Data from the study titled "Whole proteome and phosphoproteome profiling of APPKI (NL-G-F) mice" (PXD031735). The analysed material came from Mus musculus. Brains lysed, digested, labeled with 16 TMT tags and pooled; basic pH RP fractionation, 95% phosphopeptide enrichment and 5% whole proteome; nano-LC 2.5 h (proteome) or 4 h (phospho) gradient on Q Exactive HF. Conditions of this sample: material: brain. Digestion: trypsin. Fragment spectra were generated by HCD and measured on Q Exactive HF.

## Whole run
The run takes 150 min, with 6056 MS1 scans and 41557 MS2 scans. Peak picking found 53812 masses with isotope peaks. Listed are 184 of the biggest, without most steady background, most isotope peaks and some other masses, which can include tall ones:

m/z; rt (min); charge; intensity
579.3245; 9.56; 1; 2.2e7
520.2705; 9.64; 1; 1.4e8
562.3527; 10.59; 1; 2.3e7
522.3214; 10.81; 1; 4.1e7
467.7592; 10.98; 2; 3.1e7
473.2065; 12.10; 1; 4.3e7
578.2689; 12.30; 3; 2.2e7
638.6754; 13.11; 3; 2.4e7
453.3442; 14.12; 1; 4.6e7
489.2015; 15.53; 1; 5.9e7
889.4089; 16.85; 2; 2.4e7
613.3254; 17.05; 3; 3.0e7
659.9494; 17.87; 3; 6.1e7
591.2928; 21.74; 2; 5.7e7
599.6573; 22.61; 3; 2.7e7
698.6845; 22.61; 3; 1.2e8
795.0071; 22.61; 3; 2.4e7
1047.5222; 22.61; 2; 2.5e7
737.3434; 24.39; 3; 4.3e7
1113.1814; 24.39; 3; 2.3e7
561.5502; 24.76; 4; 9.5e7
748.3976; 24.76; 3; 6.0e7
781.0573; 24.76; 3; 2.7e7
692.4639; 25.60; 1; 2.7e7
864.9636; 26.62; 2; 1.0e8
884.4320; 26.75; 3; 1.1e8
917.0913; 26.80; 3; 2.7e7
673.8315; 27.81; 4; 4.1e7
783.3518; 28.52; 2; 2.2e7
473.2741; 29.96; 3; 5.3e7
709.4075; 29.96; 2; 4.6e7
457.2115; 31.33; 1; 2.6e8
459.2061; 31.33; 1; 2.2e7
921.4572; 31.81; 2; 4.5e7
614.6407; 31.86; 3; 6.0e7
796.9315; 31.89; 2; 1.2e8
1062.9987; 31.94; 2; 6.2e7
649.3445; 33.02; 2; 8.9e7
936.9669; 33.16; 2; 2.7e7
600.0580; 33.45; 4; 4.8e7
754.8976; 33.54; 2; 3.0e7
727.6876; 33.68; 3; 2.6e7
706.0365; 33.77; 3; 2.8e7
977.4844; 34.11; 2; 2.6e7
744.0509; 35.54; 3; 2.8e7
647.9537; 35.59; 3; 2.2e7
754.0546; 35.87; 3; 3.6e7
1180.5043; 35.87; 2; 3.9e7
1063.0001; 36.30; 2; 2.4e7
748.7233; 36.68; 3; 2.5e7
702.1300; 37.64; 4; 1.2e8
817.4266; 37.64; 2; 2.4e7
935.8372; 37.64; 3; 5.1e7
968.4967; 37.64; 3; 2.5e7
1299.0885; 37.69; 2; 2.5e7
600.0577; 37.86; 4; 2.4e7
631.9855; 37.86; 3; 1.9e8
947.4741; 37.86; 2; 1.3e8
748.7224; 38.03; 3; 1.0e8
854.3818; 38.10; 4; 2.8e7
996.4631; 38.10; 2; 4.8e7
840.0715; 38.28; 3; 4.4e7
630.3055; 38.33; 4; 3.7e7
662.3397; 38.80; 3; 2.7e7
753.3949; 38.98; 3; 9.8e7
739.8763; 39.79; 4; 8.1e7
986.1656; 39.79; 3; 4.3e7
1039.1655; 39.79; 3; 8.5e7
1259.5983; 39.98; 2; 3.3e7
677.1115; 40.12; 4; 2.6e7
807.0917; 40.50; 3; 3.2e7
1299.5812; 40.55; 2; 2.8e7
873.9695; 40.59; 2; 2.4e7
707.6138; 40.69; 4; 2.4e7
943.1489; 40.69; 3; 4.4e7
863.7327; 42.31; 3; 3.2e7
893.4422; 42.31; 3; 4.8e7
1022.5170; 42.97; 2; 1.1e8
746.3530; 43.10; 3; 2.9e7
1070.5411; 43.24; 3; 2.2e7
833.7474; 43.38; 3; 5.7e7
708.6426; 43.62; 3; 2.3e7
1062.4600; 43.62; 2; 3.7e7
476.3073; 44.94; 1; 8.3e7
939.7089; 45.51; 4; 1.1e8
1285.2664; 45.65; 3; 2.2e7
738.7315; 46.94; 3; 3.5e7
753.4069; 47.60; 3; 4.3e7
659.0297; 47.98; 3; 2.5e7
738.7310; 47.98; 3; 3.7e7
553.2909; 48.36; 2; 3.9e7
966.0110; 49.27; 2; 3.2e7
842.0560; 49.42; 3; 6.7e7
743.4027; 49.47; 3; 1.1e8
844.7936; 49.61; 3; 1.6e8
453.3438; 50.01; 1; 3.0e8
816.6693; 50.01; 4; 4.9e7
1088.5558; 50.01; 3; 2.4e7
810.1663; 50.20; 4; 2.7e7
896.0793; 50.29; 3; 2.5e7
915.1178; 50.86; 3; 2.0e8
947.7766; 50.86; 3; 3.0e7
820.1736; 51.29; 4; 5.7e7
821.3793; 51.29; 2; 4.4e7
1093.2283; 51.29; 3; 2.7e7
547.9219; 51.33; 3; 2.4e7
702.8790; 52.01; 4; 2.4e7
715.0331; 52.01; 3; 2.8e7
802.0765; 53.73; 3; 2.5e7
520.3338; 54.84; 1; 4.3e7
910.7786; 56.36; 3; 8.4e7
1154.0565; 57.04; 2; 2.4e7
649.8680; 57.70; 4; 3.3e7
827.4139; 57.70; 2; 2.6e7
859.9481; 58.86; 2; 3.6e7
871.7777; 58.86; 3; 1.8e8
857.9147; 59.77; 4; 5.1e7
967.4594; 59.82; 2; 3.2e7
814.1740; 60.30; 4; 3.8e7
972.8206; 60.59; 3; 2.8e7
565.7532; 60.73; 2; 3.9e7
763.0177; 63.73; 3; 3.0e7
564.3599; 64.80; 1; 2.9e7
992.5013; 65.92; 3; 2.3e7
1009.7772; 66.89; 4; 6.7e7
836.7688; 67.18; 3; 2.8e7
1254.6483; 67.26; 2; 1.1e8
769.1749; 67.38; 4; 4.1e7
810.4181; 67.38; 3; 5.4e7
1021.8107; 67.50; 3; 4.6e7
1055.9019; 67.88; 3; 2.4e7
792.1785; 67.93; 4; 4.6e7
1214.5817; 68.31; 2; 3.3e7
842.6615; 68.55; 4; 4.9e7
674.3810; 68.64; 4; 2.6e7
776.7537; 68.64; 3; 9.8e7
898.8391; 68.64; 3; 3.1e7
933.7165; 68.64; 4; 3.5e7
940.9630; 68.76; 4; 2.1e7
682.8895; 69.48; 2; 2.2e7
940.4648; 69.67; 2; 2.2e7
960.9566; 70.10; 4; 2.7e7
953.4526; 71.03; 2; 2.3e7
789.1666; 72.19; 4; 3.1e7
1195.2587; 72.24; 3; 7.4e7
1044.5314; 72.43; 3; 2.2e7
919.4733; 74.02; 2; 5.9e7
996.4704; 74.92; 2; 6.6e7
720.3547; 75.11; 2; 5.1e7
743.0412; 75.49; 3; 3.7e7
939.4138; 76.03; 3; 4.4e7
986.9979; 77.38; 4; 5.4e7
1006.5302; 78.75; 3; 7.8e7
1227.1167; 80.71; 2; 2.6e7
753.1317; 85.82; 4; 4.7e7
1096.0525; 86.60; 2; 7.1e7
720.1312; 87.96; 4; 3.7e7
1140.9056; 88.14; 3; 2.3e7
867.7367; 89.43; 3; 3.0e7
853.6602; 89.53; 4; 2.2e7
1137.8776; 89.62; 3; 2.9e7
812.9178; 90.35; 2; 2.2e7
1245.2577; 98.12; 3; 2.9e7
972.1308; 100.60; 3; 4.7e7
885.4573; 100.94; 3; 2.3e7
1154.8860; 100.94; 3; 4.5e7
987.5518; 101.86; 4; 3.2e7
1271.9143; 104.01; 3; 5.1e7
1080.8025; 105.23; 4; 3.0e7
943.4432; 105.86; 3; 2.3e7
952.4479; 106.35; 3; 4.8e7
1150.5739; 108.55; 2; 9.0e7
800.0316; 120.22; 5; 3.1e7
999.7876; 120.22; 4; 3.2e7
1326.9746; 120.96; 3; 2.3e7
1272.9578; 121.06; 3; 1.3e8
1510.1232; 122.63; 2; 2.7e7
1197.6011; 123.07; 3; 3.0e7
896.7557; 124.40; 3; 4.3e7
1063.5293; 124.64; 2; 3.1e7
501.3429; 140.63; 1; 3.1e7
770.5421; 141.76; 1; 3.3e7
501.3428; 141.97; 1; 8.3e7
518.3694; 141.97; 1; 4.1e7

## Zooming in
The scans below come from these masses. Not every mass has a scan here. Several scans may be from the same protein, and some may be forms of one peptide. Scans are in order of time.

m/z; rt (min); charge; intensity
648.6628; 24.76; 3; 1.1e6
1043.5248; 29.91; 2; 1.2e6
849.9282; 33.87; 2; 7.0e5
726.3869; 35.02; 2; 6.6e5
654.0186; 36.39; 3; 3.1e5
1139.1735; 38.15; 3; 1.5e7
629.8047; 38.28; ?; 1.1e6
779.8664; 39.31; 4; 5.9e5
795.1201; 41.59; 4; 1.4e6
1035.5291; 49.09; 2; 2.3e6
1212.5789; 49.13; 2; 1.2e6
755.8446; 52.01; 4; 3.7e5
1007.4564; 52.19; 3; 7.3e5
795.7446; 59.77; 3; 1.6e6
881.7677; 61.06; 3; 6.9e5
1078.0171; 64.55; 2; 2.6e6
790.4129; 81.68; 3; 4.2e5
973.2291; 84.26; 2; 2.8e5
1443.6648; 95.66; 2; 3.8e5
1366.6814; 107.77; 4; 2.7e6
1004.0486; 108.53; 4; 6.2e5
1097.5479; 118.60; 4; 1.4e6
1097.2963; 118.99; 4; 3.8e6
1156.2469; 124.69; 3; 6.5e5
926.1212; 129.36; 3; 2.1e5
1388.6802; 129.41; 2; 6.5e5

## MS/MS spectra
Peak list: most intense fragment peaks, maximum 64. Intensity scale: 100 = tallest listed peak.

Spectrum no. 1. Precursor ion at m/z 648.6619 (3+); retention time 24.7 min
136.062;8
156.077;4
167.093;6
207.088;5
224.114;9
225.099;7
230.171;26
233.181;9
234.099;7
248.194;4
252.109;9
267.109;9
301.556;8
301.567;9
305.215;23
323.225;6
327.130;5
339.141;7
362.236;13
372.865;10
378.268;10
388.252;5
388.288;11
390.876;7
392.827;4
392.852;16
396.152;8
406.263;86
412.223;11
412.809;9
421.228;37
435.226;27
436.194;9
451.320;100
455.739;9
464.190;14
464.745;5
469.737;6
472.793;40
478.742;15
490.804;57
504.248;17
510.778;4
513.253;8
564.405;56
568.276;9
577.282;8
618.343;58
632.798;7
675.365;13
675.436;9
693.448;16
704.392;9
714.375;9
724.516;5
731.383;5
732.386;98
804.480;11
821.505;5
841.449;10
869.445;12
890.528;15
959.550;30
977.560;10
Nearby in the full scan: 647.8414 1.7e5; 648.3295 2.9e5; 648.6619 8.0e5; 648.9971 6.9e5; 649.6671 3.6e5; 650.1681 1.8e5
Peaks accounted for: y1 +K[+304.2071] at 451.320 | y2 +I at 564.405 | y3 +E at 693.448 | y4 +Q at 821.505 | b1 +[+304.2071]-T at 406.263 | b3 +PD at 618.343 | b4 +G at 675.365 | b5 +G at 732.386 | b6 +H at 869.445 | b6 2+ at 435.226 | b7 2+ +S at 478.742 | y3-H2O at 675.436 | y4-NH3 at 804.480 | y5-H3PO4 at 890.528 | y6-H3PO4 at 977.560 | b5-H2O at 714.375 | b7-H2O 2+ at 469.737 | b8-H3PO4 2+ at 513.253 | b9-H3PO4 2+ at 577.282 | a1 at 378.268 | a5 at 704.392 | a6 at 841.449 | HS-H2O internal at 207.088 | HS internal at 225.099 | GGH internal at 252.109 | PDGG internal at 327.130 | GGHS internal at 339.141 | PDGGH internal at 464.190 | cleaved tag at 305.215
Assignment: [+304.2071]-TPDGGHSS[+79.9663]QEIK[+304.2071] (95%); else [+304.2071]-TPDGGHS[+79.9663]SQEIK[+304.2071] (5%)
The peaks do not settle the modification site.
Protein: Rap1 GTPase-activating protein 2 (Rap1gap2, Q5SVL6)

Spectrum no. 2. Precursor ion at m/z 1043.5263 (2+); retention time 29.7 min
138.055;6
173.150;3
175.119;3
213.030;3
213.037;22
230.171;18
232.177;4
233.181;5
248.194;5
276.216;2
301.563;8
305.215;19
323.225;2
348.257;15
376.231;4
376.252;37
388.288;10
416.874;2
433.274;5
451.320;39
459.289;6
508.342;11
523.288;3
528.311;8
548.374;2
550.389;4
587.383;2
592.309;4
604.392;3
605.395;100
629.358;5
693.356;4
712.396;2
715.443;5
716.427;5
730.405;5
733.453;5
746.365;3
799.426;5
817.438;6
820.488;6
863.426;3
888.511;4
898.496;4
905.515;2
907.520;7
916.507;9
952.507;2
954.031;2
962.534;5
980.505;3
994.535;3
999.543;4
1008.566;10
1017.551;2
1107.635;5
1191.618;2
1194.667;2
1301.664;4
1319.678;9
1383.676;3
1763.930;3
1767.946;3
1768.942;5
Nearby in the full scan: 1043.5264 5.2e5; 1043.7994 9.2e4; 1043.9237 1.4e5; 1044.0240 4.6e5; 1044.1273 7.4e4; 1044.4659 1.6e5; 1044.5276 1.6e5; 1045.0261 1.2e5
Peaks accounted for: y1 +K[+304.2071] at 451.320 | y2 +G at 508.342 | y3 +P at 605.395 | y4 +Q at 733.453 | y5 +S at 820.488 | y6 +S at 907.520 | y7 +T at 1008.566 | y8 +V at 1107.635 | y9 +S at 1194.667 | b1 +[+304.2071]-A at 376.252 | b2 +M[+15.9949] at 523.288 | y3-H2O at 587.383 | y4-H2O at 715.443 | y4-NH3 at 716.427 | b2-CH4SO at 459.289 | b3-H3PO4 at 592.309 | b4-H3PO4 at 693.356 | b7-H3PO4 at 980.505 | b11-H3PO4 at 1383.676 | a1 at 348.257 | precursor-H3PO4 2+ at 994.535 | cleaved tag at 305.215
Assignment: [+304.2071]-AM[+15.9949]S[+79.9663]TTSVTSSQPGK[+304.2071] (75%); else [+304.2071]-AM[+15.9949]ST[+79.9663]TSVTSSQPGK[+304.2071] (15%); else [+304.2071]-AM[+15.9949]STT[+79.9663]SVTSSQPGK[+304.2071] (5%)
The peaks do not settle the modification site.
Protein: Drebrin-like protein (Dbnl, Q62418)

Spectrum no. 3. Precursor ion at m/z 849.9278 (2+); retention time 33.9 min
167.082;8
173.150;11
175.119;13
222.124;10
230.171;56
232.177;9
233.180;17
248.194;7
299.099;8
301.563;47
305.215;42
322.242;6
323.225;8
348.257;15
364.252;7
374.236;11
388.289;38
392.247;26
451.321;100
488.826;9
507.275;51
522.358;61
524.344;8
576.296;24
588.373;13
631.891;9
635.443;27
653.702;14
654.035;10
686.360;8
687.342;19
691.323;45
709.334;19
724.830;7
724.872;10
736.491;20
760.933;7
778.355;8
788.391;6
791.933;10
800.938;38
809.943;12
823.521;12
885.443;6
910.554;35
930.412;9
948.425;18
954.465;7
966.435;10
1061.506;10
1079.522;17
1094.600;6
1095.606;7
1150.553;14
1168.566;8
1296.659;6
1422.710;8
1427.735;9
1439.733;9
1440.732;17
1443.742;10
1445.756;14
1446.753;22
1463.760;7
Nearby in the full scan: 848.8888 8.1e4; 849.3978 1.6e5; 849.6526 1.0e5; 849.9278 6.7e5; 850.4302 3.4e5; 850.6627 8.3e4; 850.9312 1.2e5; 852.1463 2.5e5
Peaks accounted for: y1 +K[+304.2071] at 451.321 | y2 +A at 522.358 | y3 +L at 635.443 | y4 +T at 736.491 | y5 +S at 823.521 | y6 +S at 910.554 | b1 +[+304.2071]-S at 392.247 | b2 +D at 507.275 | y8-H3PO4 at 1094.600 | b3-H3PO4 at 576.296 | b4-H3PO4 at 691.323 | b5-H3PO4 at 778.355 | b7-H3PO4 at 966.435 | b8-H3PO4 at 1079.522 | b9-H3PO4 at 1150.553 | a1 at 364.252 | precursor-H3PO4 2+ at 800.938 | cleaved tag at 305.215 | y8-H3PO4 13C at 1095.606
Assignment: [+304.2071]-SDS[+79.9663]DSSTLAK[+304.2071] (85%); else [+304.2071]-SDSDS[+79.9663]STLAK[+304.2071] (10%)
The peaks do not settle the modification site.
Protein: Protein WWC2 (Wwc2, Q6NXJ0)

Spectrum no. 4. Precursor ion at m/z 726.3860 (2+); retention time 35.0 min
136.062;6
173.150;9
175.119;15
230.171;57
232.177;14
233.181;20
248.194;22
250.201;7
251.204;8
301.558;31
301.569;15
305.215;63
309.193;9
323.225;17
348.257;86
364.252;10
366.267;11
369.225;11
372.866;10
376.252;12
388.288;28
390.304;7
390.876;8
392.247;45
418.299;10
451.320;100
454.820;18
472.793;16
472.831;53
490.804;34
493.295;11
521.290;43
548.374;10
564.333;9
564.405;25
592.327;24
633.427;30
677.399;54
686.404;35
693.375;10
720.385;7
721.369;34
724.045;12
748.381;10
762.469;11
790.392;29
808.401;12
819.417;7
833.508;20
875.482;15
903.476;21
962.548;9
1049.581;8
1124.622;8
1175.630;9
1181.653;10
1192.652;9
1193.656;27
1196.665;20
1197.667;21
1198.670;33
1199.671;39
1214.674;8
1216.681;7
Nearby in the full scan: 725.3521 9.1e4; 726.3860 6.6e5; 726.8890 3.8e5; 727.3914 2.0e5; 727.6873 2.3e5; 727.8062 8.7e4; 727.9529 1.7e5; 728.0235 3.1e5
Peaks accounted for: y1 +K[+304.2071] at 451.320 | y2 +L at 564.405 | b1 +[+304.2071]-S at 392.247 | b2 +E at 521.290 | b3 +A at 592.327 | b4 +E at 721.369 | y3-H3PO4 at 633.427 | y4-H3PO4 at 762.469 | y5-H3PO4 at 833.508 | y6-H3PO4 at 962.548 | b5-H3PO4 at 790.392 | b6-H3PO4 at 903.476 | a1 at 364.252 | a2 at 493.295 | a3 at 564.333 | a4 at 693.375 | precursor-H3PO4 2+ at 677.399 | cleaved tag at 305.215
Assignment: [+304.2071]-SEAES[+79.9663]LK[+304.2071] (99%)
Protein: Guanine nucleotide-binding protein subunit beta-5 (Gnb5, P62881)

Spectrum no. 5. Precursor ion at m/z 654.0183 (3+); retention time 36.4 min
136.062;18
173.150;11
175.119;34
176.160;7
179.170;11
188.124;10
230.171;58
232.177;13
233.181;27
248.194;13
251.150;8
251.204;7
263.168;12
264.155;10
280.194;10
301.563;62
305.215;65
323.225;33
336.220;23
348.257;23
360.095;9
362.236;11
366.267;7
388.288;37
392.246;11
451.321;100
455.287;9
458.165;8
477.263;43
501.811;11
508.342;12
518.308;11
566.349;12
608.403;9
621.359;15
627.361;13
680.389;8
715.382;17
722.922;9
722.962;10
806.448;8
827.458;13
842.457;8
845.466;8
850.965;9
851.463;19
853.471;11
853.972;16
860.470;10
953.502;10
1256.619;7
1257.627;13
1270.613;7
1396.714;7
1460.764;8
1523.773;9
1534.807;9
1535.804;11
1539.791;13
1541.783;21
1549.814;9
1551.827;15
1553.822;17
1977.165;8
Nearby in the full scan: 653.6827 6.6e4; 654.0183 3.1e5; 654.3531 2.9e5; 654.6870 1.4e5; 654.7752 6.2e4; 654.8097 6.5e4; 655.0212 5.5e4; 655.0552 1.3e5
Peaks accounted for: y1 +K[+304.2071] at 451.321 | y2 +D at 566.349 | y3 +N at 680.389 | y4 +F at 827.458 | b1 +[+304.2071]-G at 362.236 | b2 +D at 477.263 | b3 2+ +K[+304.2071] at 455.287 | y6-H3PO4 at 953.502 | b5-H3PO4 2+ at 518.308 | precursor-H3PO4 3+ at 621.359 | cleaved tag at 305.215
Assignment: [+304.2071]-GDK[+304.2071]GS[+79.9663]FNDK[+304.2071] (99%)
Protein: Isoform 2 of Disks large homolog 1 (Dlg1, Q811D0-2)

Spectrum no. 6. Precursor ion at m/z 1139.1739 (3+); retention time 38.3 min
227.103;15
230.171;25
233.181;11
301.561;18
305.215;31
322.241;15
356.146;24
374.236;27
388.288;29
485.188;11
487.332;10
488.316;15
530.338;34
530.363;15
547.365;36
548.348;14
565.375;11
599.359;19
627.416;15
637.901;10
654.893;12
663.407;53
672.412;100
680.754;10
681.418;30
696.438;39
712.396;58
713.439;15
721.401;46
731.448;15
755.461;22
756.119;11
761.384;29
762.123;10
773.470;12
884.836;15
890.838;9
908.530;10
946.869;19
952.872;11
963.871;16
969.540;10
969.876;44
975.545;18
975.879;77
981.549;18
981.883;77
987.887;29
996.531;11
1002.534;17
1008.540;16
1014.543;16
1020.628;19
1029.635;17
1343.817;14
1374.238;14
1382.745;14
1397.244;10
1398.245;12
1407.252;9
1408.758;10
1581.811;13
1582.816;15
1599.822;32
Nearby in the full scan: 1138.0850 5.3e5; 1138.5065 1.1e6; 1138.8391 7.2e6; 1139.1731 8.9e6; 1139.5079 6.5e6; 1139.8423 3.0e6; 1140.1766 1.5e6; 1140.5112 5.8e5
Peaks accounted for: none made
Assignment: no reliable match

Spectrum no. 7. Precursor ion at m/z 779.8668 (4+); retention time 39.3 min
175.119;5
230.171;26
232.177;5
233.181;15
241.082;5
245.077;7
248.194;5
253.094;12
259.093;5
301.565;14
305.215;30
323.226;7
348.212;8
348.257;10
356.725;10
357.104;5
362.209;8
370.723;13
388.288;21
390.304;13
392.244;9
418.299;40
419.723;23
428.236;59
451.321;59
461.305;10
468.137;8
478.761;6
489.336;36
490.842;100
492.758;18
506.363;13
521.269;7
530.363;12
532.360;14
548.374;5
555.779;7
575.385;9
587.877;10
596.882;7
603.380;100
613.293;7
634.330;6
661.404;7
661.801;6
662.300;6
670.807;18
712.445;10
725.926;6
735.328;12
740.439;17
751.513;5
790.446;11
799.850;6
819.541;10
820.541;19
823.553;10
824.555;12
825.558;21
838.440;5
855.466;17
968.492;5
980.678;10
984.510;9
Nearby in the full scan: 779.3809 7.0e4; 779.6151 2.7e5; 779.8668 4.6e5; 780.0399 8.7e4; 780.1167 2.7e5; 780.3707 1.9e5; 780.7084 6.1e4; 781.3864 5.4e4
Peaks accounted for: y1 +K[+304.2071] at 451.321 | y3 +PK[+304.2071] at 980.678 | y3 2+ at 490.842 | b1 +[+304.2071]-L at 418.299 | b2 +A at 489.336 | b3 +N at 603.380 | b4 +H at 740.439 | b4 2+ at 370.723 | b5 +D at 855.466 | b5 2+ at 428.236 | b6 +E at 984.510 | b6 2+ at 492.758 | b7 2+ +G at 521.269 | y4-H3PO4 2+ at 532.360 | y5-H3PO4 2+ at 596.882 | y6-H3PO4 2+ at 661.404 | y7-H3PO4 2+ at 725.926 | y8-H3PO4 2+ at 790.446 | b4-NH3 2+ at 362.209 | b5-NH3 at 838.440 | b5-NH3 2+ at 419.723 | b8-H3PO4 2+ at 555.779 | b9-H3PO4 2+ at 613.293 | b10-H3PO4 2+ at 670.807 | b11-H3PO4 2+ at 735.328 | b12-H3PO4 2+ at 799.850 | a1 at 390.304 | a3 at 575.385 | a4 at 712.445 | EE-H2O internal at 241.082 | DE internal at 245.077 | HD internal at 253.094 | EE internal at 259.093 | PK[+304.2071] internal at 530.363 | cleaved tag at 305.215
Assignment: [+304.2071]-LANHDEGS[+79.9663]DDEEEET[+79.9663]PK[+304.2071]K[+304.2071] as its M+1 isotope (99%)
Protein: Coiled-coil and C2 domain-containing protein 1A (Cc2d1a, Q8K1A6)

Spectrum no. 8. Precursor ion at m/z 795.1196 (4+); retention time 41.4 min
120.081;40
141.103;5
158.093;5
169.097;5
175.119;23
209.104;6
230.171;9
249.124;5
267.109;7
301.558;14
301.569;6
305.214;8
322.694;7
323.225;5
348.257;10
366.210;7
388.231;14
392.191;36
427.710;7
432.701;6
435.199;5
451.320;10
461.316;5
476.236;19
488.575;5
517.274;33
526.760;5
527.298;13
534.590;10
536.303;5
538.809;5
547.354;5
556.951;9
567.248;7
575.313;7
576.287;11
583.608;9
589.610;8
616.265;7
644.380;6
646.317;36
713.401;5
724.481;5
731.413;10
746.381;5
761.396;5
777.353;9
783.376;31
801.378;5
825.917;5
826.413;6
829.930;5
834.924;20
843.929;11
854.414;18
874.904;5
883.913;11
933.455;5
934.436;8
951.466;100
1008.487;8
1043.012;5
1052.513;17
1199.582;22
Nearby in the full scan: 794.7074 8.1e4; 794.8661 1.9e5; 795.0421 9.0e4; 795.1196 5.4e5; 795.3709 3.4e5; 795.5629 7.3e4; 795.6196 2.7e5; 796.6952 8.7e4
Peaks accounted for: y1 +R at 175.119 | y3 +NV at 388.231 | y4 +E at 517.274 | y5 +E at 646.317 | y6 +H at 783.376 | y6 2+ at 392.191 | y7 +A at 854.414 | y7 2+ at 427.710 | y8 +P at 951.466 | y8 2+ at 476.236 | y9 +T at 1052.513 | y9 2+ at 526.760 | y10 +F at 1199.582 | b1 +[+304.2071]-R at 461.316 | y1-NH3 at 158.093 | y8-H2O at 933.455 | y8-NH3 at 934.436 | b3-H3PO4 at 644.380 | b3-H3PO4 2+ at 322.694 | b4-H3PO4 at 731.413 | b4-H3PO4 2+ at 366.210 | b7-H3PO4 2+ at 576.287 | b7-H2O 2+ at 616.265 | b13-H3PO4 2+ at 883.913 | PA-CO internal at 141.103 | PA internal at 169.097 | AH internal at 209.104 | FT internal at 249.124 | HE internal at 267.109 | PAHE internal at 435.199 | F immonium at 120.081 | cleaved tag at 305.214
Assignment: [+304.2071]-RNS[+79.9663]SPRS[+79.9663]PTNSSEIFTPAHEENVR as its M+1 isotope (45%); else [+304.2071]-RNSS[+79.9663]PRS[+79.9663]PTNSSEIFTPAHEENVR as its M+1 isotope (20%); else [+304.2071]-RNS[+79.9663]SPRSPTNS[+79.9663]SEIFTPAHEENVR as its M+1 isotope (5%); else [+304.2071]-RNS[+79.9663]SPRSPT[+79.9663]NSSEIFTPAHEENVR as its M+1 isotope (5%)
The peaks do not settle the modification site.
Protein: Mapk-regulated corepressor-interacting protein 1 (Mcrip1, Q3UGS4), if the peptide is right

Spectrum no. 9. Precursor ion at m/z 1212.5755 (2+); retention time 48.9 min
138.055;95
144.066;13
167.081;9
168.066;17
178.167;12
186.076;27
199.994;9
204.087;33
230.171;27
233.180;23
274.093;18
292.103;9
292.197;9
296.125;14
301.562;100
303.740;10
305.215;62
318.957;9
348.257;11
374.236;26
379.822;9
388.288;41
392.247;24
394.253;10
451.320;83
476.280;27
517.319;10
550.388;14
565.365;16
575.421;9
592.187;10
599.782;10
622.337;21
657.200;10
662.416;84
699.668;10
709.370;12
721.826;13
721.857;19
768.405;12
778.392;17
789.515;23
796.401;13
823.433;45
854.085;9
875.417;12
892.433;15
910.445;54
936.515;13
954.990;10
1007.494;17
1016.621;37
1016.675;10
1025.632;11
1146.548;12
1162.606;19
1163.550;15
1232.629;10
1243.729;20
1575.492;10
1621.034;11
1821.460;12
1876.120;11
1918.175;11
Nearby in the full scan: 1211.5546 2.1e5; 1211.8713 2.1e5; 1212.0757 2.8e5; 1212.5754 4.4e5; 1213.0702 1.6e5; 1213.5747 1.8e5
Peaks accounted for: y1 +K[+304.2071] at 451.320 | y2 +N at 565.365 | y3 +P at 662.416 | y4 +C[+58.0055] at 823.433 | y5 +I at 936.515 | y7 +PE at 1162.606 | b1 +[+304.2071]-S at 392.247 | b3 +ET at 622.337 | b4 +S at 709.370 | b5 +S at 796.401 | b6 +N at 910.445 | b7 +P at 1007.494 | b5-H2O at 778.392 | b6-H2O at 892.433 | b9-H3PO4 at 1163.550 | a5 at 768.405 | cleaved tag at 305.215
Assignment: [+304.2071]-SETSSNPSS[+79.9663]PEIC[+58.0055]PNK[+304.2071] as its M+1 isotope (70%); else [+304.2071]-SETSSNPS[+79.9663]SPEIC[+58.0055]PNK[+304.2071] as its M+1 isotope (15%)
The peaks do not settle the modification site.
Protein: Rap1 GTPase-activating protein 2 (Rap1gap2, Q5SVL6)

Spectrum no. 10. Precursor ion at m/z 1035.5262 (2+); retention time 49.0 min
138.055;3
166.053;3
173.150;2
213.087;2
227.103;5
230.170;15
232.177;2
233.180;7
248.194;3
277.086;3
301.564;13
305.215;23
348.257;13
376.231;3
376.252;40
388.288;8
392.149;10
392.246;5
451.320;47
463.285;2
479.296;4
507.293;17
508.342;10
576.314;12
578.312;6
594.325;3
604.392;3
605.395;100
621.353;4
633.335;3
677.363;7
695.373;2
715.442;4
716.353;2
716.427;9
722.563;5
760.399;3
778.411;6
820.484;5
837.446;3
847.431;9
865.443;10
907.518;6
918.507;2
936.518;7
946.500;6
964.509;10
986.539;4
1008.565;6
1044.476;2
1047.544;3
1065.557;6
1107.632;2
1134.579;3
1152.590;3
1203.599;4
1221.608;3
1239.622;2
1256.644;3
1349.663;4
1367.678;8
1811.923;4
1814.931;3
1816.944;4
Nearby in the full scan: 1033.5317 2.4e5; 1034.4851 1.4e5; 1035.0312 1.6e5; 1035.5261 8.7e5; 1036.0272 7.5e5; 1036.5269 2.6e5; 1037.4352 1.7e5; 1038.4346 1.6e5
Peaks accounted for: y1 +K[+304.2071] at 451.320 | y2 +G at 508.342 | y3 +P at 605.395 | y5 +SQ at 820.484 | y6 +S at 907.518 | y7 +T at 1008.565 | y8 +V at 1107.632 | b1 +[+304.2071]-A at 376.252 | b2 +M at 507.293 | b3 +S at 594.325 | b4 +T at 695.373 | y4-H2O at 715.442 | y4-NH3 at 716.427 | b3-H2O at 576.314 | b4-H2O at 677.363 | b5-H3PO4 at 778.411 | b6-H3PO4 at 865.443 | b7-H3PO4 at 964.509 | b7-H2O at 1044.476 | b8-H3PO4 at 1065.557 | b9-H3PO4 at 1152.590 | b10-H3PO4 at 1239.622 | b11-H3PO4 at 1367.678 | a1 at 348.257 | a2 at 479.296 | precursor-H3PO4 2+ at 986.539 | cleaved tag at 305.215
Assignment: [+304.2071]-AMSTT[+79.9663]SVTSSQPGK[+304.2071] (65%); else [+304.2071]-AMSTTS[+79.9663]VTSSQPGK[+304.2071] (25%); else [+304.2071]-AMST[+79.9663]TSVTSSQPGK[+304.2071] (5%)
The peaks do not settle the modification site.
Protein: Drebrin-like protein (Dbnl, Q62418)

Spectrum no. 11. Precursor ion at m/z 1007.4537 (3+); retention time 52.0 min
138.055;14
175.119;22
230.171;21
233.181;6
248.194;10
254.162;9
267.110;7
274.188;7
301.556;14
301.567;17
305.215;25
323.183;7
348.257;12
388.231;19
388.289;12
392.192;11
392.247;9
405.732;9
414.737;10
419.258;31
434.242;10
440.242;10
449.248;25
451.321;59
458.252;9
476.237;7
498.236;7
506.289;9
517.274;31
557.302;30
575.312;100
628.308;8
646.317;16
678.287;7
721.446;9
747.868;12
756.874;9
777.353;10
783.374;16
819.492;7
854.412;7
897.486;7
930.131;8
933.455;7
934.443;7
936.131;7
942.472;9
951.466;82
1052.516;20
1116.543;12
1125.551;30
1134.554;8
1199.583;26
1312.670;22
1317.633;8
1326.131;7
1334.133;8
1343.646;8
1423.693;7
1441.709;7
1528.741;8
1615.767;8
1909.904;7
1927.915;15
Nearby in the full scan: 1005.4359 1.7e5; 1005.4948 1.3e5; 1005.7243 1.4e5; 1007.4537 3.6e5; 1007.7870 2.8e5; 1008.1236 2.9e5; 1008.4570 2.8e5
Peaks accounted for: y1 +R at 175.119 | y2 +V at 274.188 | y3 +N at 388.231 | y4 +E at 517.274 | y5 +E at 646.317 | y6 +H at 783.374 | y6 2+ at 392.192 | y7 +A at 854.412 | y8 +P at 951.466 | y8 2+ at 476.237 | y9 +T at 1052.516 | y10 +F at 1199.583 | y11 +I at 1312.670 | y12 +E at 1441.709 | y13 +S at 1528.741 | y14 +S at 1615.767 | y17 +PTN at 1927.915 | b1 +[+304.2071]-N at 419.258 | b2 +S at 506.289 | y5-H2O at 628.308 | y8-H2O at 933.455 | y8-NH3 at 934.443 | y12-H2O at 1423.693 | y17-H2O at 1909.904 | y20-H3PO4 2+ at 1125.551 | b3-H3PO4 at 575.312 | b5-H3PO4 2+ at 414.737 | b6-H3PO4 2+ at 498.236 | PR internal at 254.162 | HE internal at 267.110 | PAHEEN internal at 678.287 | cleaved tag at 305.215
Assignment: [+304.2071]-NSS[+79.9663]PRS[+79.9663]PTNSSEIFTPAHEENVR (90%)
Protein: Mapk-regulated corepressor-interacting protein 1 (Mcrip1, Q3UGS4)

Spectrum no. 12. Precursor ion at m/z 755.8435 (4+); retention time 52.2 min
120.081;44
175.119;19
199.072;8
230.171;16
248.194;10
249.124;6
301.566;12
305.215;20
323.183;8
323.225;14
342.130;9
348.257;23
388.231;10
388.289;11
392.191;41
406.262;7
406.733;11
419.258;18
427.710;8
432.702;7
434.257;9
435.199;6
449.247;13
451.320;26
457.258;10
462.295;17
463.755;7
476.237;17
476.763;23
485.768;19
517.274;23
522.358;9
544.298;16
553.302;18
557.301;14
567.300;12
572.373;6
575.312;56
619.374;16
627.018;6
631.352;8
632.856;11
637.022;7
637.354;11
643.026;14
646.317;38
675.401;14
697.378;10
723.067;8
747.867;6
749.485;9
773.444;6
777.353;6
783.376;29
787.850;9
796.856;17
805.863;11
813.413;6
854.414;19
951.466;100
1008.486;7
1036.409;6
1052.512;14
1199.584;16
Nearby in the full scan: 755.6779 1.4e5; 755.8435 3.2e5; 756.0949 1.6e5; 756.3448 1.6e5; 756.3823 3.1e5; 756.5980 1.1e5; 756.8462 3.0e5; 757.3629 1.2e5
Peaks accounted for: y1 +R at 175.119 | y3 +NV at 388.231 | y4 +E at 517.274 | y5 +E at 646.317 | y6 +H at 783.376 | y6 2+ at 392.191 | y7 +A at 854.414 | y7 2+ at 427.710 | y8 +P at 951.466 | y8 2+ at 476.237 | y9 +T at 1052.512 | y10 +F at 1199.584 | b1 +[+304.2071]-N at 419.258 | b3-H3PO4 at 575.312 | b12-H3PO4 2+ at 805.863 | FT internal at 249.124 | PAHE internal at 435.199 | F immonium at 120.081 | cleaved tag at 305.215
Assignment: [+304.2071]-NSS[+79.9663]PRS[+79.9663]PTNSSEIFTPAHEENVR (30%); else [+304.2071]-NSS[+79.9663]PRSPTNSS[+79.9663]EIFTPAHEENVR (25%); else [+304.2071]-NSS[+79.9663]PRSPTNS[+79.9663]SEIFTPAHEENVR (20%); else [+304.2071]-NS[+79.9663]SPRS[+79.9663]PTNSSEIFTPAHEENVR (5%)
The peaks do not settle the modification site.
Protein: Mapk-regulated corepressor-interacting protein 1 (Mcrip1, Q3UGS4), if the peptide is right

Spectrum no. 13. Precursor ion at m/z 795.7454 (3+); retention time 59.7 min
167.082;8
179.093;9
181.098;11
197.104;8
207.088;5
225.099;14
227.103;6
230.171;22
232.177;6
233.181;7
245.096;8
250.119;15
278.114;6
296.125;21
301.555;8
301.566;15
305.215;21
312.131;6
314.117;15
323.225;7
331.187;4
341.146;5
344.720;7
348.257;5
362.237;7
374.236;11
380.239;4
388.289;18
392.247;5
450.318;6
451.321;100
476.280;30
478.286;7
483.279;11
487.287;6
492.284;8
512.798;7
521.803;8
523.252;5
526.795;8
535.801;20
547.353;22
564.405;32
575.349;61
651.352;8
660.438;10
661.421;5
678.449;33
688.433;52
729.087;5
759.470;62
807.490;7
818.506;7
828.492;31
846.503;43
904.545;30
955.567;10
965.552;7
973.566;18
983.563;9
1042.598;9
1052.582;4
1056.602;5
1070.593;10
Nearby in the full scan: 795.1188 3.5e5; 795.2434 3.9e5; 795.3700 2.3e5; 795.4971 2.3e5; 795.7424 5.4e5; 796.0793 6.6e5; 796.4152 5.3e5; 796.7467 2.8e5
Peaks accounted for: y1 +K[+304.2071] at 451.321 | y2 +I at 564.405 | y3 +N at 678.449 | y4 +E at 807.490 | y5 +P at 904.545 | b1 +[+304.2071]-G at 362.237 | b2 +N at 476.280 | b3 +V at 575.349 | b4 +L at 688.433 | b5 +A at 759.470 | b6 +S at 846.503 | b7 +H at 983.563 | b7 2+ at 492.284 | b8 +S at 1070.593 | b8 2+ at 535.801 | y3-H2O at 660.438 | y3-NH3 at 661.421 | y6-H3PO4 at 973.566 | y6-H3PO4 2+ at 487.287 | b6-H2O at 828.492 | b7-H2O at 965.552 | b7-H2O 2+ at 483.279 | b8-H2O at 1052.582 | b8-H2O 2+ at 526.795 | a3 at 547.353 | a6 at 818.506 | a7 at 955.567 | a8 at 1042.598 | SH-CO internal at 197.104 | SH-H2O internal at 207.088 | SH internal at 225.099 | PE internal at 227.103 | PM[+15.9949] internal at 245.096 | SHS internal at 312.131 | PEN internal at 341.146 | cleaved tag at 305.215
Assignment: [+304.2071]-GNVLASHSPM[+15.9949]S[+79.9663]PENIK[+304.2071] (98%)
Protein: Dedicator of cytokinesis protein 3 (Dock3, Q8CIQ7)

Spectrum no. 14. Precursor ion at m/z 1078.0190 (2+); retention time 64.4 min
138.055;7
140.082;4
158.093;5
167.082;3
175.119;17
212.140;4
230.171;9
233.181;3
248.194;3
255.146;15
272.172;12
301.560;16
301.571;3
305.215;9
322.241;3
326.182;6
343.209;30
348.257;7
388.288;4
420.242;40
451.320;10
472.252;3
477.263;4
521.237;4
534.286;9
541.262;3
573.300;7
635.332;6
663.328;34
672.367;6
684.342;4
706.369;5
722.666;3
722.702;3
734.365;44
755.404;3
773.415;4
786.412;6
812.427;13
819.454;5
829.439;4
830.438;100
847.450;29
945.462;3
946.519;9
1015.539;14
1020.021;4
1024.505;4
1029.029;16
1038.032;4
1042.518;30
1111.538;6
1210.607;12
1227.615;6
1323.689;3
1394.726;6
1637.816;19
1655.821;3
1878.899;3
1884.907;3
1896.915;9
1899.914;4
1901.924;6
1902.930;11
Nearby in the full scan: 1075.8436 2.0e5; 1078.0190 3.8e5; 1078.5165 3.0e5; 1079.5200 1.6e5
Peaks accounted for: y1 +R at 175.119 | y2 +P at 272.172 | y3 +A at 343.209 | y4 +E at 472.252 | y5 +T at 573.300 | y6 +V at 672.367 | y7 +T at 773.415 | y8 +G at 830.438 | y9 +D at 945.462 | y10 +P at 1042.518 | b1 +[+304.2071]-D at 420.242 | b2 +G at 477.263 | b3 +G at 534.286 | b4 +E at 663.328 | b5 +A at 734.365 | b6 +L at 847.450 | b7 +V at 946.519 | y1-NH3 at 158.093 | y2-NH3 at 255.146 | y3-NH3 at 326.182 | y7-H2O at 755.404 | y8-H2O at 812.427 | y10-H2O at 1024.505 | y11-H3PO4 at 1111.538 | y12-H3PO4 at 1210.607 | y13-H3PO4 at 1323.689 | y14-H3PO4 at 1394.726 | y17-H3PO4 at 1637.816 | b6-H2O at 829.439 | b8-H3PO4 at 1015.539 | b10-H3PO4 at 1227.615 | a4 at 635.332 | a5 at 706.369 | a6 at 819.454 | precursor-H3PO4 2+ at 1029.029 | cleaved tag at 305.215
Assignment: [+304.2071]-DGGEALVS[+79.9663]PDGTVTEAPR (99%)
Protein: Putative adenosylhomocysteinase 3 (Ahcyl2, Q68FL4)

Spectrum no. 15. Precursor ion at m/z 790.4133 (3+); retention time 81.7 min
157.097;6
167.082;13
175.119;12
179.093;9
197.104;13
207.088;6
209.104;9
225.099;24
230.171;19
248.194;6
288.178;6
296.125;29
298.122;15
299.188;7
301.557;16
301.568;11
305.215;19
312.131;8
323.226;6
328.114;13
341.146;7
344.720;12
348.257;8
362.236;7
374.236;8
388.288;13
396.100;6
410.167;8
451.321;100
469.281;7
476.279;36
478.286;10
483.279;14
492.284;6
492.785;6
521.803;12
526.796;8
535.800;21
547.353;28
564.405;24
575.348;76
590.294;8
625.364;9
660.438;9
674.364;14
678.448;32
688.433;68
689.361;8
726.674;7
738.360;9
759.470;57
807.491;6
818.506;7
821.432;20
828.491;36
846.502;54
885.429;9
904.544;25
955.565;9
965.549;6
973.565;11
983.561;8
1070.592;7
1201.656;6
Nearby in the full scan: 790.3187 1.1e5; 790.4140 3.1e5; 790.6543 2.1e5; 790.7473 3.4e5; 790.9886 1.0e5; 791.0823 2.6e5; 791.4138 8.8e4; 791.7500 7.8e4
Relative to scan 13, the neutral mass is about 16.00 Da lighter. Recurring here: that scan's b7 2+, b8, b8 2+, y1, y2, y3, y4 and y5.
Peaks accounted for: y1 +K[+304.2071] at 451.321 | y2 +I at 564.405 | y3 +N at 678.448 | y4 +E at 807.491 | y5 +P at 904.544 | b1 +[+304.2071]-G at 362.236 | b2 +N at 476.279 | b3 +V at 575.348 | b4 +L at 688.433 | b5 +A at 759.470 | b6 +S at 846.502 | b7 +H at 983.561 | b7 2+ at 492.284 | b8 +S at 1070.592 | b8 2+ at 535.800 | y3-H2O at 660.438 | y6-H3PO4 at 973.565 | y8-H3PO4 at 1201.656 | b6-H2O at 828.491 | b7-H2O at 965.549 | b7-H2O 2+ at 483.279 | b8-H2O 2+ at 526.796 | a3 at 547.353 | a6 at 818.506 | a7 at 955.565 | SH-CO internal at 197.104 | SH-H2O internal at 207.088 | SH internal at 225.099 | SHS internal at 312.131 | PEN internal at 341.146 | PMS[+79.9663] internal at 396.100 | cleaved tag at 305.215 | b7 2+ 13C at 492.785
Assignment: [+304.2071]-GNVLASHSPMS[+79.9663]PENIK[+304.2071] (98%)
Protein: Dedicator of cytokinesis protein 3 (Dock3, Q8CIQ7)

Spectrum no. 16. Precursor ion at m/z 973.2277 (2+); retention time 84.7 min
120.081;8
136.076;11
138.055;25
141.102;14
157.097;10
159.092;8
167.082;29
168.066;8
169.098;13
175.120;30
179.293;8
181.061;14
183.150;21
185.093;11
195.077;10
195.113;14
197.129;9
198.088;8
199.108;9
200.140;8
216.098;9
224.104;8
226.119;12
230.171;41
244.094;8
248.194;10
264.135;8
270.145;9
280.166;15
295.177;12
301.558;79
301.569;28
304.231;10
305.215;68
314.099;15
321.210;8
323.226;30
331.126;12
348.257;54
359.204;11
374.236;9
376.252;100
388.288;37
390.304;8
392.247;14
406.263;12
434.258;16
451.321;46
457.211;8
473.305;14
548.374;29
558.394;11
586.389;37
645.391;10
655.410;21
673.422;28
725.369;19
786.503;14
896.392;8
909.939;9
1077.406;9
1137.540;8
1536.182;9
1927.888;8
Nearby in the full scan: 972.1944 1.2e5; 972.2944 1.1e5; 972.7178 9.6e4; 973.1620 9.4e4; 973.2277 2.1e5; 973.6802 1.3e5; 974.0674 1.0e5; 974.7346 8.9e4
Peaks accounted for: none made
Assignment: unknown

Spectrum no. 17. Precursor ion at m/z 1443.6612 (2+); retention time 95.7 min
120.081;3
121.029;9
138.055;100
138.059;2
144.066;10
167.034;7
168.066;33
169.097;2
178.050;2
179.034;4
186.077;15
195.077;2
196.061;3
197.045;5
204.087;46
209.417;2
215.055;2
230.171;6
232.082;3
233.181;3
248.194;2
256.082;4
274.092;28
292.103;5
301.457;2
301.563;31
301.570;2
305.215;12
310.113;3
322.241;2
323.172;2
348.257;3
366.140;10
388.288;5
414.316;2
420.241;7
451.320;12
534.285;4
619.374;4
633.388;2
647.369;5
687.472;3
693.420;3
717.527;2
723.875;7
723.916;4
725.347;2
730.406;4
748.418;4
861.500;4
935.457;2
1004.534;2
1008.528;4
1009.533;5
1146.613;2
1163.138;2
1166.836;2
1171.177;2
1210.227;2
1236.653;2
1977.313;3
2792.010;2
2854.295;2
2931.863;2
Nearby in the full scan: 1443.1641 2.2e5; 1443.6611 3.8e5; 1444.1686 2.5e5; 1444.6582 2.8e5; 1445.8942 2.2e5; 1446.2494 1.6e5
Peaks accounted for: y1 +K[+304.2071] at 451.320 | y3 +QN at 693.420 | y6 +GEE at 1008.528 | b1 +[+304.2071]-D at 420.241 | b2 +N at 534.285 | b3 +L at 647.369 | b4 +T at 748.418 | b5 +L at 861.500 | b4-H2O at 730.406 | a3 at 619.374 | cleaved tag at 305.215 | y6 13C at 1009.533
Assignment: [+304.2071]-DNLTLWTS[+79.9663]DM[+15.9949]QGDGEEQNK[+304.2071] as its M+1 isotope (50%); else [+304.2071]-DNLTLWT[+79.9663]SDM[+15.9949]QGDGEEQNK[+304.2071] as its M+1 isotope (35%)
The peaks do not settle the modification site.
Protein: 14-3-3 protein epsilon (Ywhae, P62259), if the peptide is right

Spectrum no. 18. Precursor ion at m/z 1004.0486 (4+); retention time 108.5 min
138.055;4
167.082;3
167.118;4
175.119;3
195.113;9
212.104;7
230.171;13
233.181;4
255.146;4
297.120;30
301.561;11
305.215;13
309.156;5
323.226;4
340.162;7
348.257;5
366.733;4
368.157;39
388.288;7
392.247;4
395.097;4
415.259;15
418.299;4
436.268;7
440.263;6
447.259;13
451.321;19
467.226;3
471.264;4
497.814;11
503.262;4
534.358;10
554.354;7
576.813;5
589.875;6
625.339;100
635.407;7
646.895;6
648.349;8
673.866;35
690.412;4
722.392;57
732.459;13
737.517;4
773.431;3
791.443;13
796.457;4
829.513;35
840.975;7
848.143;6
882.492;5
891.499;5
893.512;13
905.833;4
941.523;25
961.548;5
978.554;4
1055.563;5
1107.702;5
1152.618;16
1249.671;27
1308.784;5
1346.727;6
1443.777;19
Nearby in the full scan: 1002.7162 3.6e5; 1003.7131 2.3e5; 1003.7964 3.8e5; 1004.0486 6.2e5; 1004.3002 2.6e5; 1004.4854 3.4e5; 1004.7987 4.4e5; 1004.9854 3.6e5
Peaks accounted for: y1 +K[+304.2071] at 451.321 | y4 +PTM[+15.9949] at 796.457 | y5 +P at 893.512 | y5 2+ at 447.259 | b1 +[+304.2071]-K[+304.2071] at 737.517 | b3 2+ +QE at 497.814 | b4 +L at 1107.702 | b4 2+ at 554.354 | b5 2+ +A at 589.875 | b6 2+ +N at 646.895 | b7 2+ +S at 690.412 | b9 2+ +SD at 791.443 | b10 2+ +V at 840.975 | b11 2+ +T at 891.499 | y2-CH4SO at 534.358 | y3-CH4SO at 635.407 | y4-CH4SO at 732.459 | y5-CH4SO at 829.513 | y5-CH4SO 2+ at 415.259 | y10-CH4SO at 1308.784 | b11-H2O 2+ at 882.492 | cleaved tag at 305.215
Assignment: [+304.2071]-K[+304.2071]QELANSSDVTLPDRPLS[+79.9663]PPLTAPPTM[+15.9949]K[+304.2071] as its M+1 isotope (70%); else [+304.2071]-K[+304.2071]QELANSSDVTLPDRPLSPPLT[+79.9663]APPTM[+15.9949]K[+304.2071] as its M+1 isotope (15%)
The peaks do not settle the modification site.
Protein: Rap1 GTPase-activating protein 2 (Rap1gap2, Q5SVL6)

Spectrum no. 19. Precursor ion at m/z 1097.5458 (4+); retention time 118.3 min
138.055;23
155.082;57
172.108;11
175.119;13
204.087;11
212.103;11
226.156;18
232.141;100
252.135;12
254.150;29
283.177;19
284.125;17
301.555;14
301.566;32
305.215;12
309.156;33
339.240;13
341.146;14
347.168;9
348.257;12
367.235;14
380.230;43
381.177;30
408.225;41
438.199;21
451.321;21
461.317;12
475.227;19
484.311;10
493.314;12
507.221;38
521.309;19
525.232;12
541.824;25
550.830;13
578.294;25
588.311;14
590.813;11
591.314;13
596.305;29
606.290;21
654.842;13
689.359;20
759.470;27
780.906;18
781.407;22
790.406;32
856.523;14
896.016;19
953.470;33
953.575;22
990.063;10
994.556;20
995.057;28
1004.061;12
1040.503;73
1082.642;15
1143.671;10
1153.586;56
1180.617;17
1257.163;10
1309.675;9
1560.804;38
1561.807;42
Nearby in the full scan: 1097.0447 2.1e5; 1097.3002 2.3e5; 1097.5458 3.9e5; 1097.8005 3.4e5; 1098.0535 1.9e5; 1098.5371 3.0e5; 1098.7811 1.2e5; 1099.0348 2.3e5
Peaks accounted for: y1 +R at 175.119 | y2 +G at 232.141 | y3 +D at 347.168 | y4 +Q at 475.227 | y5 +I at 588.311 | y6 +T at 689.359 | y7 +T at 790.406 | y8 +Y at 953.470 | y9 +S at 1040.503 | y10 +I at 1153.586 | y12 +GV at 1309.675 | y15 +PGP at 1560.804 | y15 2+ at 780.906 | b1 +[+304.2071]-R at 461.317 | b6-H3PO4 2+ at 493.314 | b7-H2O at 1180.617 | b7-H3PO4 2+ at 550.830 | b7-H2O 2+ at 590.813 | b9-H2O 2+ at 654.842 | GPG internal at 212.103 | PPG internal at 252.135 | VPG internal at 254.150 | PGE internal at 284.125 | PGPG internal at 309.156 | DGAP internal at 341.146 | PIGV internal at 367.235 | PPGE internal at 381.177 | PGPGV internal at 408.225 | PPGEG internal at 438.199 | PGPGVI internal at 521.309 | PPGEGS internal at 525.232 | cleaved tag at 305.215 | b7-H2O 2+ 13C at 591.314 | y15 2+ 13C at 781.407 | y15 13C at 1561.807
Assignment: [+304.2071]-RVS[+79.9663]RSLDGAPIGVVDQS[+79.9663]PPGEGSVPGPGVISYTTIQDGR as its M+2 isotope (30%); else [+304.2071]-RVSRS[+79.9663]LDGAPIGVVDQS[+79.9663]PPGEGSVPGPGVISYTTIQDGR as its M+2 isotope (25%); else [+304.2071]-RVS[+79.9663]RS[+79.9663]LDGAPIGVVDQSPPGEGSVPGPGVISYTTIQDGR as its M+2 isotope (20%); else [+304.2071]-RVS[+79.9663]RSLDGAPIGVVDQSPPGEGS[+79.9663]VPGPGVISYTTIQDGR as its M+2 isotope (5%)
The peaks do not settle the modification site.
Protein: Band 4.1-like protein 2 (Epb41l2, O70318)

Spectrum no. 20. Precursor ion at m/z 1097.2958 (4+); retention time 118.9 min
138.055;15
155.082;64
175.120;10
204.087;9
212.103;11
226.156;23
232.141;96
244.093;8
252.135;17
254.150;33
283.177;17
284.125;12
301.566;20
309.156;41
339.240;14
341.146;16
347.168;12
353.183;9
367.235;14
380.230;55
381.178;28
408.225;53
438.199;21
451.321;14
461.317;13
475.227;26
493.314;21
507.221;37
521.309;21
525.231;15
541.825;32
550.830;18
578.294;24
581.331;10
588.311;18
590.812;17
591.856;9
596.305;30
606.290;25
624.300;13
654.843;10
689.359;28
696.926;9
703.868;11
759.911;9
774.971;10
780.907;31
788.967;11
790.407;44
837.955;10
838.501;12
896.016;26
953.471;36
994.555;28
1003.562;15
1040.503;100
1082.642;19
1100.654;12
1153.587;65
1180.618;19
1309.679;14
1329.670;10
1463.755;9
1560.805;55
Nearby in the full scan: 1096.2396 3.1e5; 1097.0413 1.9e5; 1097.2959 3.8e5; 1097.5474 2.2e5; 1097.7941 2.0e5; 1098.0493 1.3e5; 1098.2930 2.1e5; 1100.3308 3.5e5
Peaks accounted for: y1 +R at 175.120 | y2 +G at 232.141 | y3 +D at 347.168 | y4 +Q at 475.227 | y5 +I at 588.311 | y6 +T at 689.359 | y7 +T at 790.407 | y8 +Y at 953.471 | y9 +S at 1040.503 | y10 +I at 1153.587 | y12 +GV at 1309.679 | y13 2+ +P at 703.868 | y14 +G at 1463.755 | y15 +P at 1560.805 | y15 2+ at 780.907 | b1 +[+304.2071]-R at 461.317 | b7-H3PO4 at 1180.618 | b7-H3PO4 2+ at 590.812 | b9-H3PO4 2+ at 654.843 | b11-H3PO4 2+ at 759.911 | b13-H3PO4 2+ at 837.955 | PG internal at 155.082 | GPG internal at 212.103 | DQ internal at 244.093 | PPG internal at 252.135 | VPG internal at 254.150 | PGE internal at 284.125 | PGPG internal at 309.156 | DGAP internal at 341.146 | PIGV internal at 367.235 | PPGE internal at 381.178 | PGPGV internal at 408.225 | PPGEG internal at 438.199 | PGPGVI internal at 521.309 | PPGEGS internal at 525.231 | PIGVVD internal at 581.331
Assignment: [+304.2071]-RVS[+79.9663]RS[+79.9663]LDGAPIGVVDQSPPGEGSVPGPGVISYTTIQDGR as its M+1 isotope (85%); else [+304.2071]-RVS[+79.9663]RSLDGAPIGVVDQS[+79.9663]PPGEGSVPGPGVISYTTIQDGR as its M+1 isotope (5%)
The peaks do not settle the modification site.
Protein: Band 4.1-like protein 2 (Epb41l2, O70318)

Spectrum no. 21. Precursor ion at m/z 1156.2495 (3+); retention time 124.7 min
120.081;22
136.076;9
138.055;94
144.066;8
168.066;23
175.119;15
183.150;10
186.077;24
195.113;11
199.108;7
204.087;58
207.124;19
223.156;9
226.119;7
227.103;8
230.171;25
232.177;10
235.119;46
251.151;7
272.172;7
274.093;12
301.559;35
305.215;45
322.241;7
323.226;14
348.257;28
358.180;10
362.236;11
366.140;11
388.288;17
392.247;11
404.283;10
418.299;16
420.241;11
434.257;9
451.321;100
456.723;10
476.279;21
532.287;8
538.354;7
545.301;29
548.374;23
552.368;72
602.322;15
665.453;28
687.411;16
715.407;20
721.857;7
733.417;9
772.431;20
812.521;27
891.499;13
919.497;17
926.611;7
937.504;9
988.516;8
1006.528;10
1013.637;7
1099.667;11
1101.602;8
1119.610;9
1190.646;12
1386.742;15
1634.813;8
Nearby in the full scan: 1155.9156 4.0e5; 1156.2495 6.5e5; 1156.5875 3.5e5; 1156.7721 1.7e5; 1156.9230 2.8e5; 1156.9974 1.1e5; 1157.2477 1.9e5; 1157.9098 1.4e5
Peaks accounted for: y1 +K[+304.2071] at 451.321 | y2 +T at 552.368 | y3 +I at 665.453 | y4 +F at 812.521 | y7 +SSI at 1099.667 | y10 +GDD at 1386.742 | b1 +[+304.2071]-G at 362.236 | b2 +N at 476.279 | b3-H3PO4 at 545.301 | b4-H3PO4 at 602.322 | b5-H3PO4 at 715.407 | b6-H3PO4 at 772.431 | b7-H3PO4 at 919.497 | b8-H3PO4 at 1006.528 | b9-H3PO4 at 1119.610 | b10-H3PO4 at 1190.646 | b15-H3PO4 at 1634.813 | F immonium at 120.081 | cleaved tag at 305.215
Assignment: [+304.2071]-GNS[+79.9663]GLGFSIAGGTDNPHIGDDSSIFITK[+304.2071] as its M+1 isotope (95%)
Protein: Isoform 2 of Disks large homolog 1 (Dlg1, Q811D0-2) (or a close relative)

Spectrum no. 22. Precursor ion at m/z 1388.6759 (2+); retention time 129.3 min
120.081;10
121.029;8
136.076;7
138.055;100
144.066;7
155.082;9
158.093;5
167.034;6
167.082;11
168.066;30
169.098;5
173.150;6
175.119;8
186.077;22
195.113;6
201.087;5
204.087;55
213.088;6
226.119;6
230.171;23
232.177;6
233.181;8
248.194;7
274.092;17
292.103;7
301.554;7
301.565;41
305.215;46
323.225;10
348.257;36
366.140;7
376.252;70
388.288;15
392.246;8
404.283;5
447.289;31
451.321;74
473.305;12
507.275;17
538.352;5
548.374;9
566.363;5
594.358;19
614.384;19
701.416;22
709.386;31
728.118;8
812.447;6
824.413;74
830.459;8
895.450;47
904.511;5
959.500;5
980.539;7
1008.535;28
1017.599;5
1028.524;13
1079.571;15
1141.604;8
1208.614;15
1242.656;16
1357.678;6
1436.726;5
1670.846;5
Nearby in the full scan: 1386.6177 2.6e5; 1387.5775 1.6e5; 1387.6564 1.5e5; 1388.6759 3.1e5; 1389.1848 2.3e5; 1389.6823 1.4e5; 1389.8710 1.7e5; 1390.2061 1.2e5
Peaks accounted for: y1 +K[+304.2071] at 451.321 | y2 +Y at 614.384 | y3 +S at 701.416 | y4 +E at 830.459 | y5 +E at 959.500 | b1 +[+304.2071]-A at 376.252 | b2 +A at 447.289 | b3 +F at 594.358 | b4 +D at 709.386 | b5 +D at 824.413 | b6 +A at 895.450 | b7 +I at 1008.535 | b8 +A at 1079.571 | b9 +E at 1208.614 | b11 +LD at 1436.726 | y4-H2O at 812.447 | y6-H3PO4 at 1028.524 | y7-H3PO4 at 1141.604 | y8-H3PO4 at 1242.656 | y9-H3PO4 at 1357.678 | y12-H3PO4 at 1670.846 | a1 at 348.257 | a3 at 566.363 | a7 at 980.539 | AE internal at 201.087 | F immonium at 120.081 | Y immonium at 136.076 | cleaved tag at 305.215
Assignment: [+304.2071]-AAFDDAIAELDTLS[+79.9663]EESYK[+304.2071] (98%)
Protein: 14-3-3 protein epsilon (Ywhae, P62259)

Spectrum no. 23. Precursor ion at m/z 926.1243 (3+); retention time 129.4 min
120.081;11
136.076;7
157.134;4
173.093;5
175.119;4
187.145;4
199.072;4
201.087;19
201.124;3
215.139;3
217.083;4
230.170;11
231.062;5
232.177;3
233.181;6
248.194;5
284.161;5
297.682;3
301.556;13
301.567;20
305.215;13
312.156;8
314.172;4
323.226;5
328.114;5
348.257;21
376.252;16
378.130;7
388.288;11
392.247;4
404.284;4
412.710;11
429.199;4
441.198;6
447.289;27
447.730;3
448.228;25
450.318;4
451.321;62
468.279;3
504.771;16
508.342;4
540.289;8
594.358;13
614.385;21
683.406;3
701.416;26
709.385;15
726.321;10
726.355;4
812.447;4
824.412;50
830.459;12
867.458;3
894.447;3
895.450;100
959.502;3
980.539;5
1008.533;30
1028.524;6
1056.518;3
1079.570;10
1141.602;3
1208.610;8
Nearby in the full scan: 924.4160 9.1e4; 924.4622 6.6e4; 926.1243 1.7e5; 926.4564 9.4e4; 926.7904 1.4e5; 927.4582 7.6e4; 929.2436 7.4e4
Same neutral mass as scan 22, in a different charge state and at about the same time. Recurring here: that scan's b7, b8, b9, y1, y2, y3, y4 and y5.
Peaks accounted for: y1 +K[+304.2071] at 451.321 | y2 +Y at 614.385 | y3 +S at 701.416 | y4 +E at 830.459 | y5 +E at 959.502 | b1 +[+304.2071]-A at 376.252 | b2 +A at 447.289 | b3 +F at 594.358 | b4 +D at 709.385 | b5 +D at 824.412 | b6 +A at 895.450 | b7 +I at 1008.533 | b8 +A at 1079.570 | b9 +E at 1208.610 | y3-H2O at 683.406 | y4-H2O at 812.447 | y6-H3PO4 at 1028.524 | y7-H3PO4 at 1141.602 | a1 at 348.257 | a6 at 867.458 | a7 at 980.539 | AE-CO internal at 173.093 | TL-CO internal at 187.145 | DT-H2O internal at 199.072 | AE internal at 201.087 | TL internal at 215.139 | DT internal at 217.083 | DD internal at 231.062 | IAE internal at 314.172 | FDD internal at 378.130 | AELD internal at 429.199 | F immonium at 120.081 | Y immonium at 136.076 | cleaved tag at 305.215
Assignment: [+304.2071]-AAFDDAIAELDTLS[+79.9663]EESYK[+304.2071] (90%); else [+304.2071]-AAFDDAIAELDT[+79.9663]LSEESYK[+304.2071] (5%)
The peaks do not settle the modification site.
Protein: 14-3-3 protein epsilon (Ywhae, P62259)

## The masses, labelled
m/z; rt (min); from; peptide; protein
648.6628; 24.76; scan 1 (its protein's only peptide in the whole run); [+304.2071]-TPDGGHSS[+79.9663]QEIK[+304.2071] (site uncertain); Rap1gap2 (rests on one peptide)
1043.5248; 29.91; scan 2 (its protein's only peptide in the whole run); [+304.2071]-AM[+15.9949]S[+79.9663]TTSVTSSQPGK[+304.2071] (site uncertain); Dbnl (rests on one peptide)
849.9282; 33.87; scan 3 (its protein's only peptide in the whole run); [+304.2071]-SDS[+79.9663]DSSTLAK[+304.2071] (site uncertain); Wwc2 (rests on one peptide)
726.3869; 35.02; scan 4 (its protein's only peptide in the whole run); [+304.2071]-SEAES[+79.9663]LK[+304.2071]; Gnb5 (rests on one peptide)
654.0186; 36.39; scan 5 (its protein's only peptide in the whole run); [+304.2071]-GDK[+304.2071]GS[+79.9663]FNDK[+304.2071]; Dlg1 (rests on one peptide)
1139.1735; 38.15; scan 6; unlabelled; -
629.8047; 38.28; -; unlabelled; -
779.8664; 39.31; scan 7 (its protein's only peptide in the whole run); [+304.2071]-LANHDEGS[+79.9663]DDEEEET[+79.9663]PK[+304.2071]K[+304.2071] as its M+1 isotope; Cc2d1a (rests on one peptide)
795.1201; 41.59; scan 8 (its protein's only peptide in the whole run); [+304.2071]-RNS[+79.9663]SPRS[+79.9663]PTNSSEIFTPAHEENVR as its M+1 isotope (only a guess); Mcrip1, if the peptide is right (rests on one peptide)
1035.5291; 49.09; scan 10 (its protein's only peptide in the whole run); [+304.2071]-AMSTT[+79.9663]SVTSSQPGK[+304.2071] (site uncertain); Dbnl (rests on one peptide)
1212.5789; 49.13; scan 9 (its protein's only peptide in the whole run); [+304.2071]-SETSSNPSS[+79.9663]PEIC[+58.0055]PNK[+304.2071] as its M+1 isotope (site uncertain); Rap1gap2 (rests on one peptide)
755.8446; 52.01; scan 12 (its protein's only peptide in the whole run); [+304.2071]-NSS[+79.9663]PRS[+79.9663]PTNSSEIFTPAHEENVR (only a guess); Mcrip1, if the peptide is right (rests on one peptide)
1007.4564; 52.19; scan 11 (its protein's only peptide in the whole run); [+304.2071]-NSS[+79.9663]PRS[+79.9663]PTNSSEIFTPAHEENVR; Mcrip1 (rests on one peptide)
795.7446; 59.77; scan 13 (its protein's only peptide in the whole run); [+304.2071]-GNVLASHSPM[+15.9949]S[+79.9663]PENIK[+304.2071]; Dock3 (rests on one peptide)
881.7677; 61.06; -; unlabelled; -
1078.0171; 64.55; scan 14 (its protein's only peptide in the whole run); [+304.2071]-DGGEALVS[+79.9663]PDGTVTEAPR; Ahcyl2 (rests on one peptide)
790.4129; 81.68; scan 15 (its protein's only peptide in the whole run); [+304.2071]-GNVLASHSPMS[+79.9663]PENIK[+304.2071]; Dock3 (rests on one peptide)
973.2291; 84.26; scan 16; unlabelled; -
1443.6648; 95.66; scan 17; [+304.2071]-DNLTLWTS[+79.9663]DM[+15.9949]QGDGEEQNK[+304.2071] as its M+1 isotope (only a guess); Ywhae, if the peptide is right
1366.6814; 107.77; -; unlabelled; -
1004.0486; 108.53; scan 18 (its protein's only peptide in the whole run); [+304.2071]-K[+304.2071]QELANSSDVTLPDRPLS[+79.9663]PPLTAPPTM[+15.9949]K[+304.2071] as its M+1 isotope (site uncertain); Rap1gap2 (rests on one peptide)
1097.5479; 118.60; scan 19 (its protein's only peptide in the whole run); [+304.2071]-RVS[+79.9663]RSLDGAPIGVVDQS[+79.9663]PPGEGSVPGPGVISYTTIQDGR as its M+2 isotope (site uncertain); Epb41l2 (rests on one peptide)
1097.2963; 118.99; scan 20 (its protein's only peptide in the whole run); [+304.2071]-RVS[+79.9663]RS[+79.9663]LDGAPIGVVDQSPPGEGSVPGPGVISYTTIQDGR as its M+1 isotope (site uncertain); Epb41l2 (rests on one peptide)
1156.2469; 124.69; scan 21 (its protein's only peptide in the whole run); [+304.2071]-GNS[+79.9663]GLGFSIAGGTDNPHIGDDSSIFITK[+304.2071] as its M+1 isotope; Dlg1 (or a close relative) (rests on one peptide)
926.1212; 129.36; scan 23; [+304.2071]-AAFDDAIAELDTLS[+79.9663]EESYK[+304.2071] (site uncertain); Ywhae
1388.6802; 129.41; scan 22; [+304.2071]-AAFDDAIAELDTLS[+79.9663]EESYK[+304.2071]; Ywhae

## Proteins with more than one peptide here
- Scans 1, 9 and 18: 3 peptides of Rap1 GTPase-activating protein 2 (Rap1gap2, Q5SVL6). These scans cover residues 9-36 and 574-601 of its 712 residues.
- Scans 5 and 21: 2 peptides of Isoform 2 of Disks large homolog 1 (Dlg1, Q811D0-2). These scans cover residues 197-224 and 633-641 of its 893 residues. 1 of the peptides could also come from a close relative.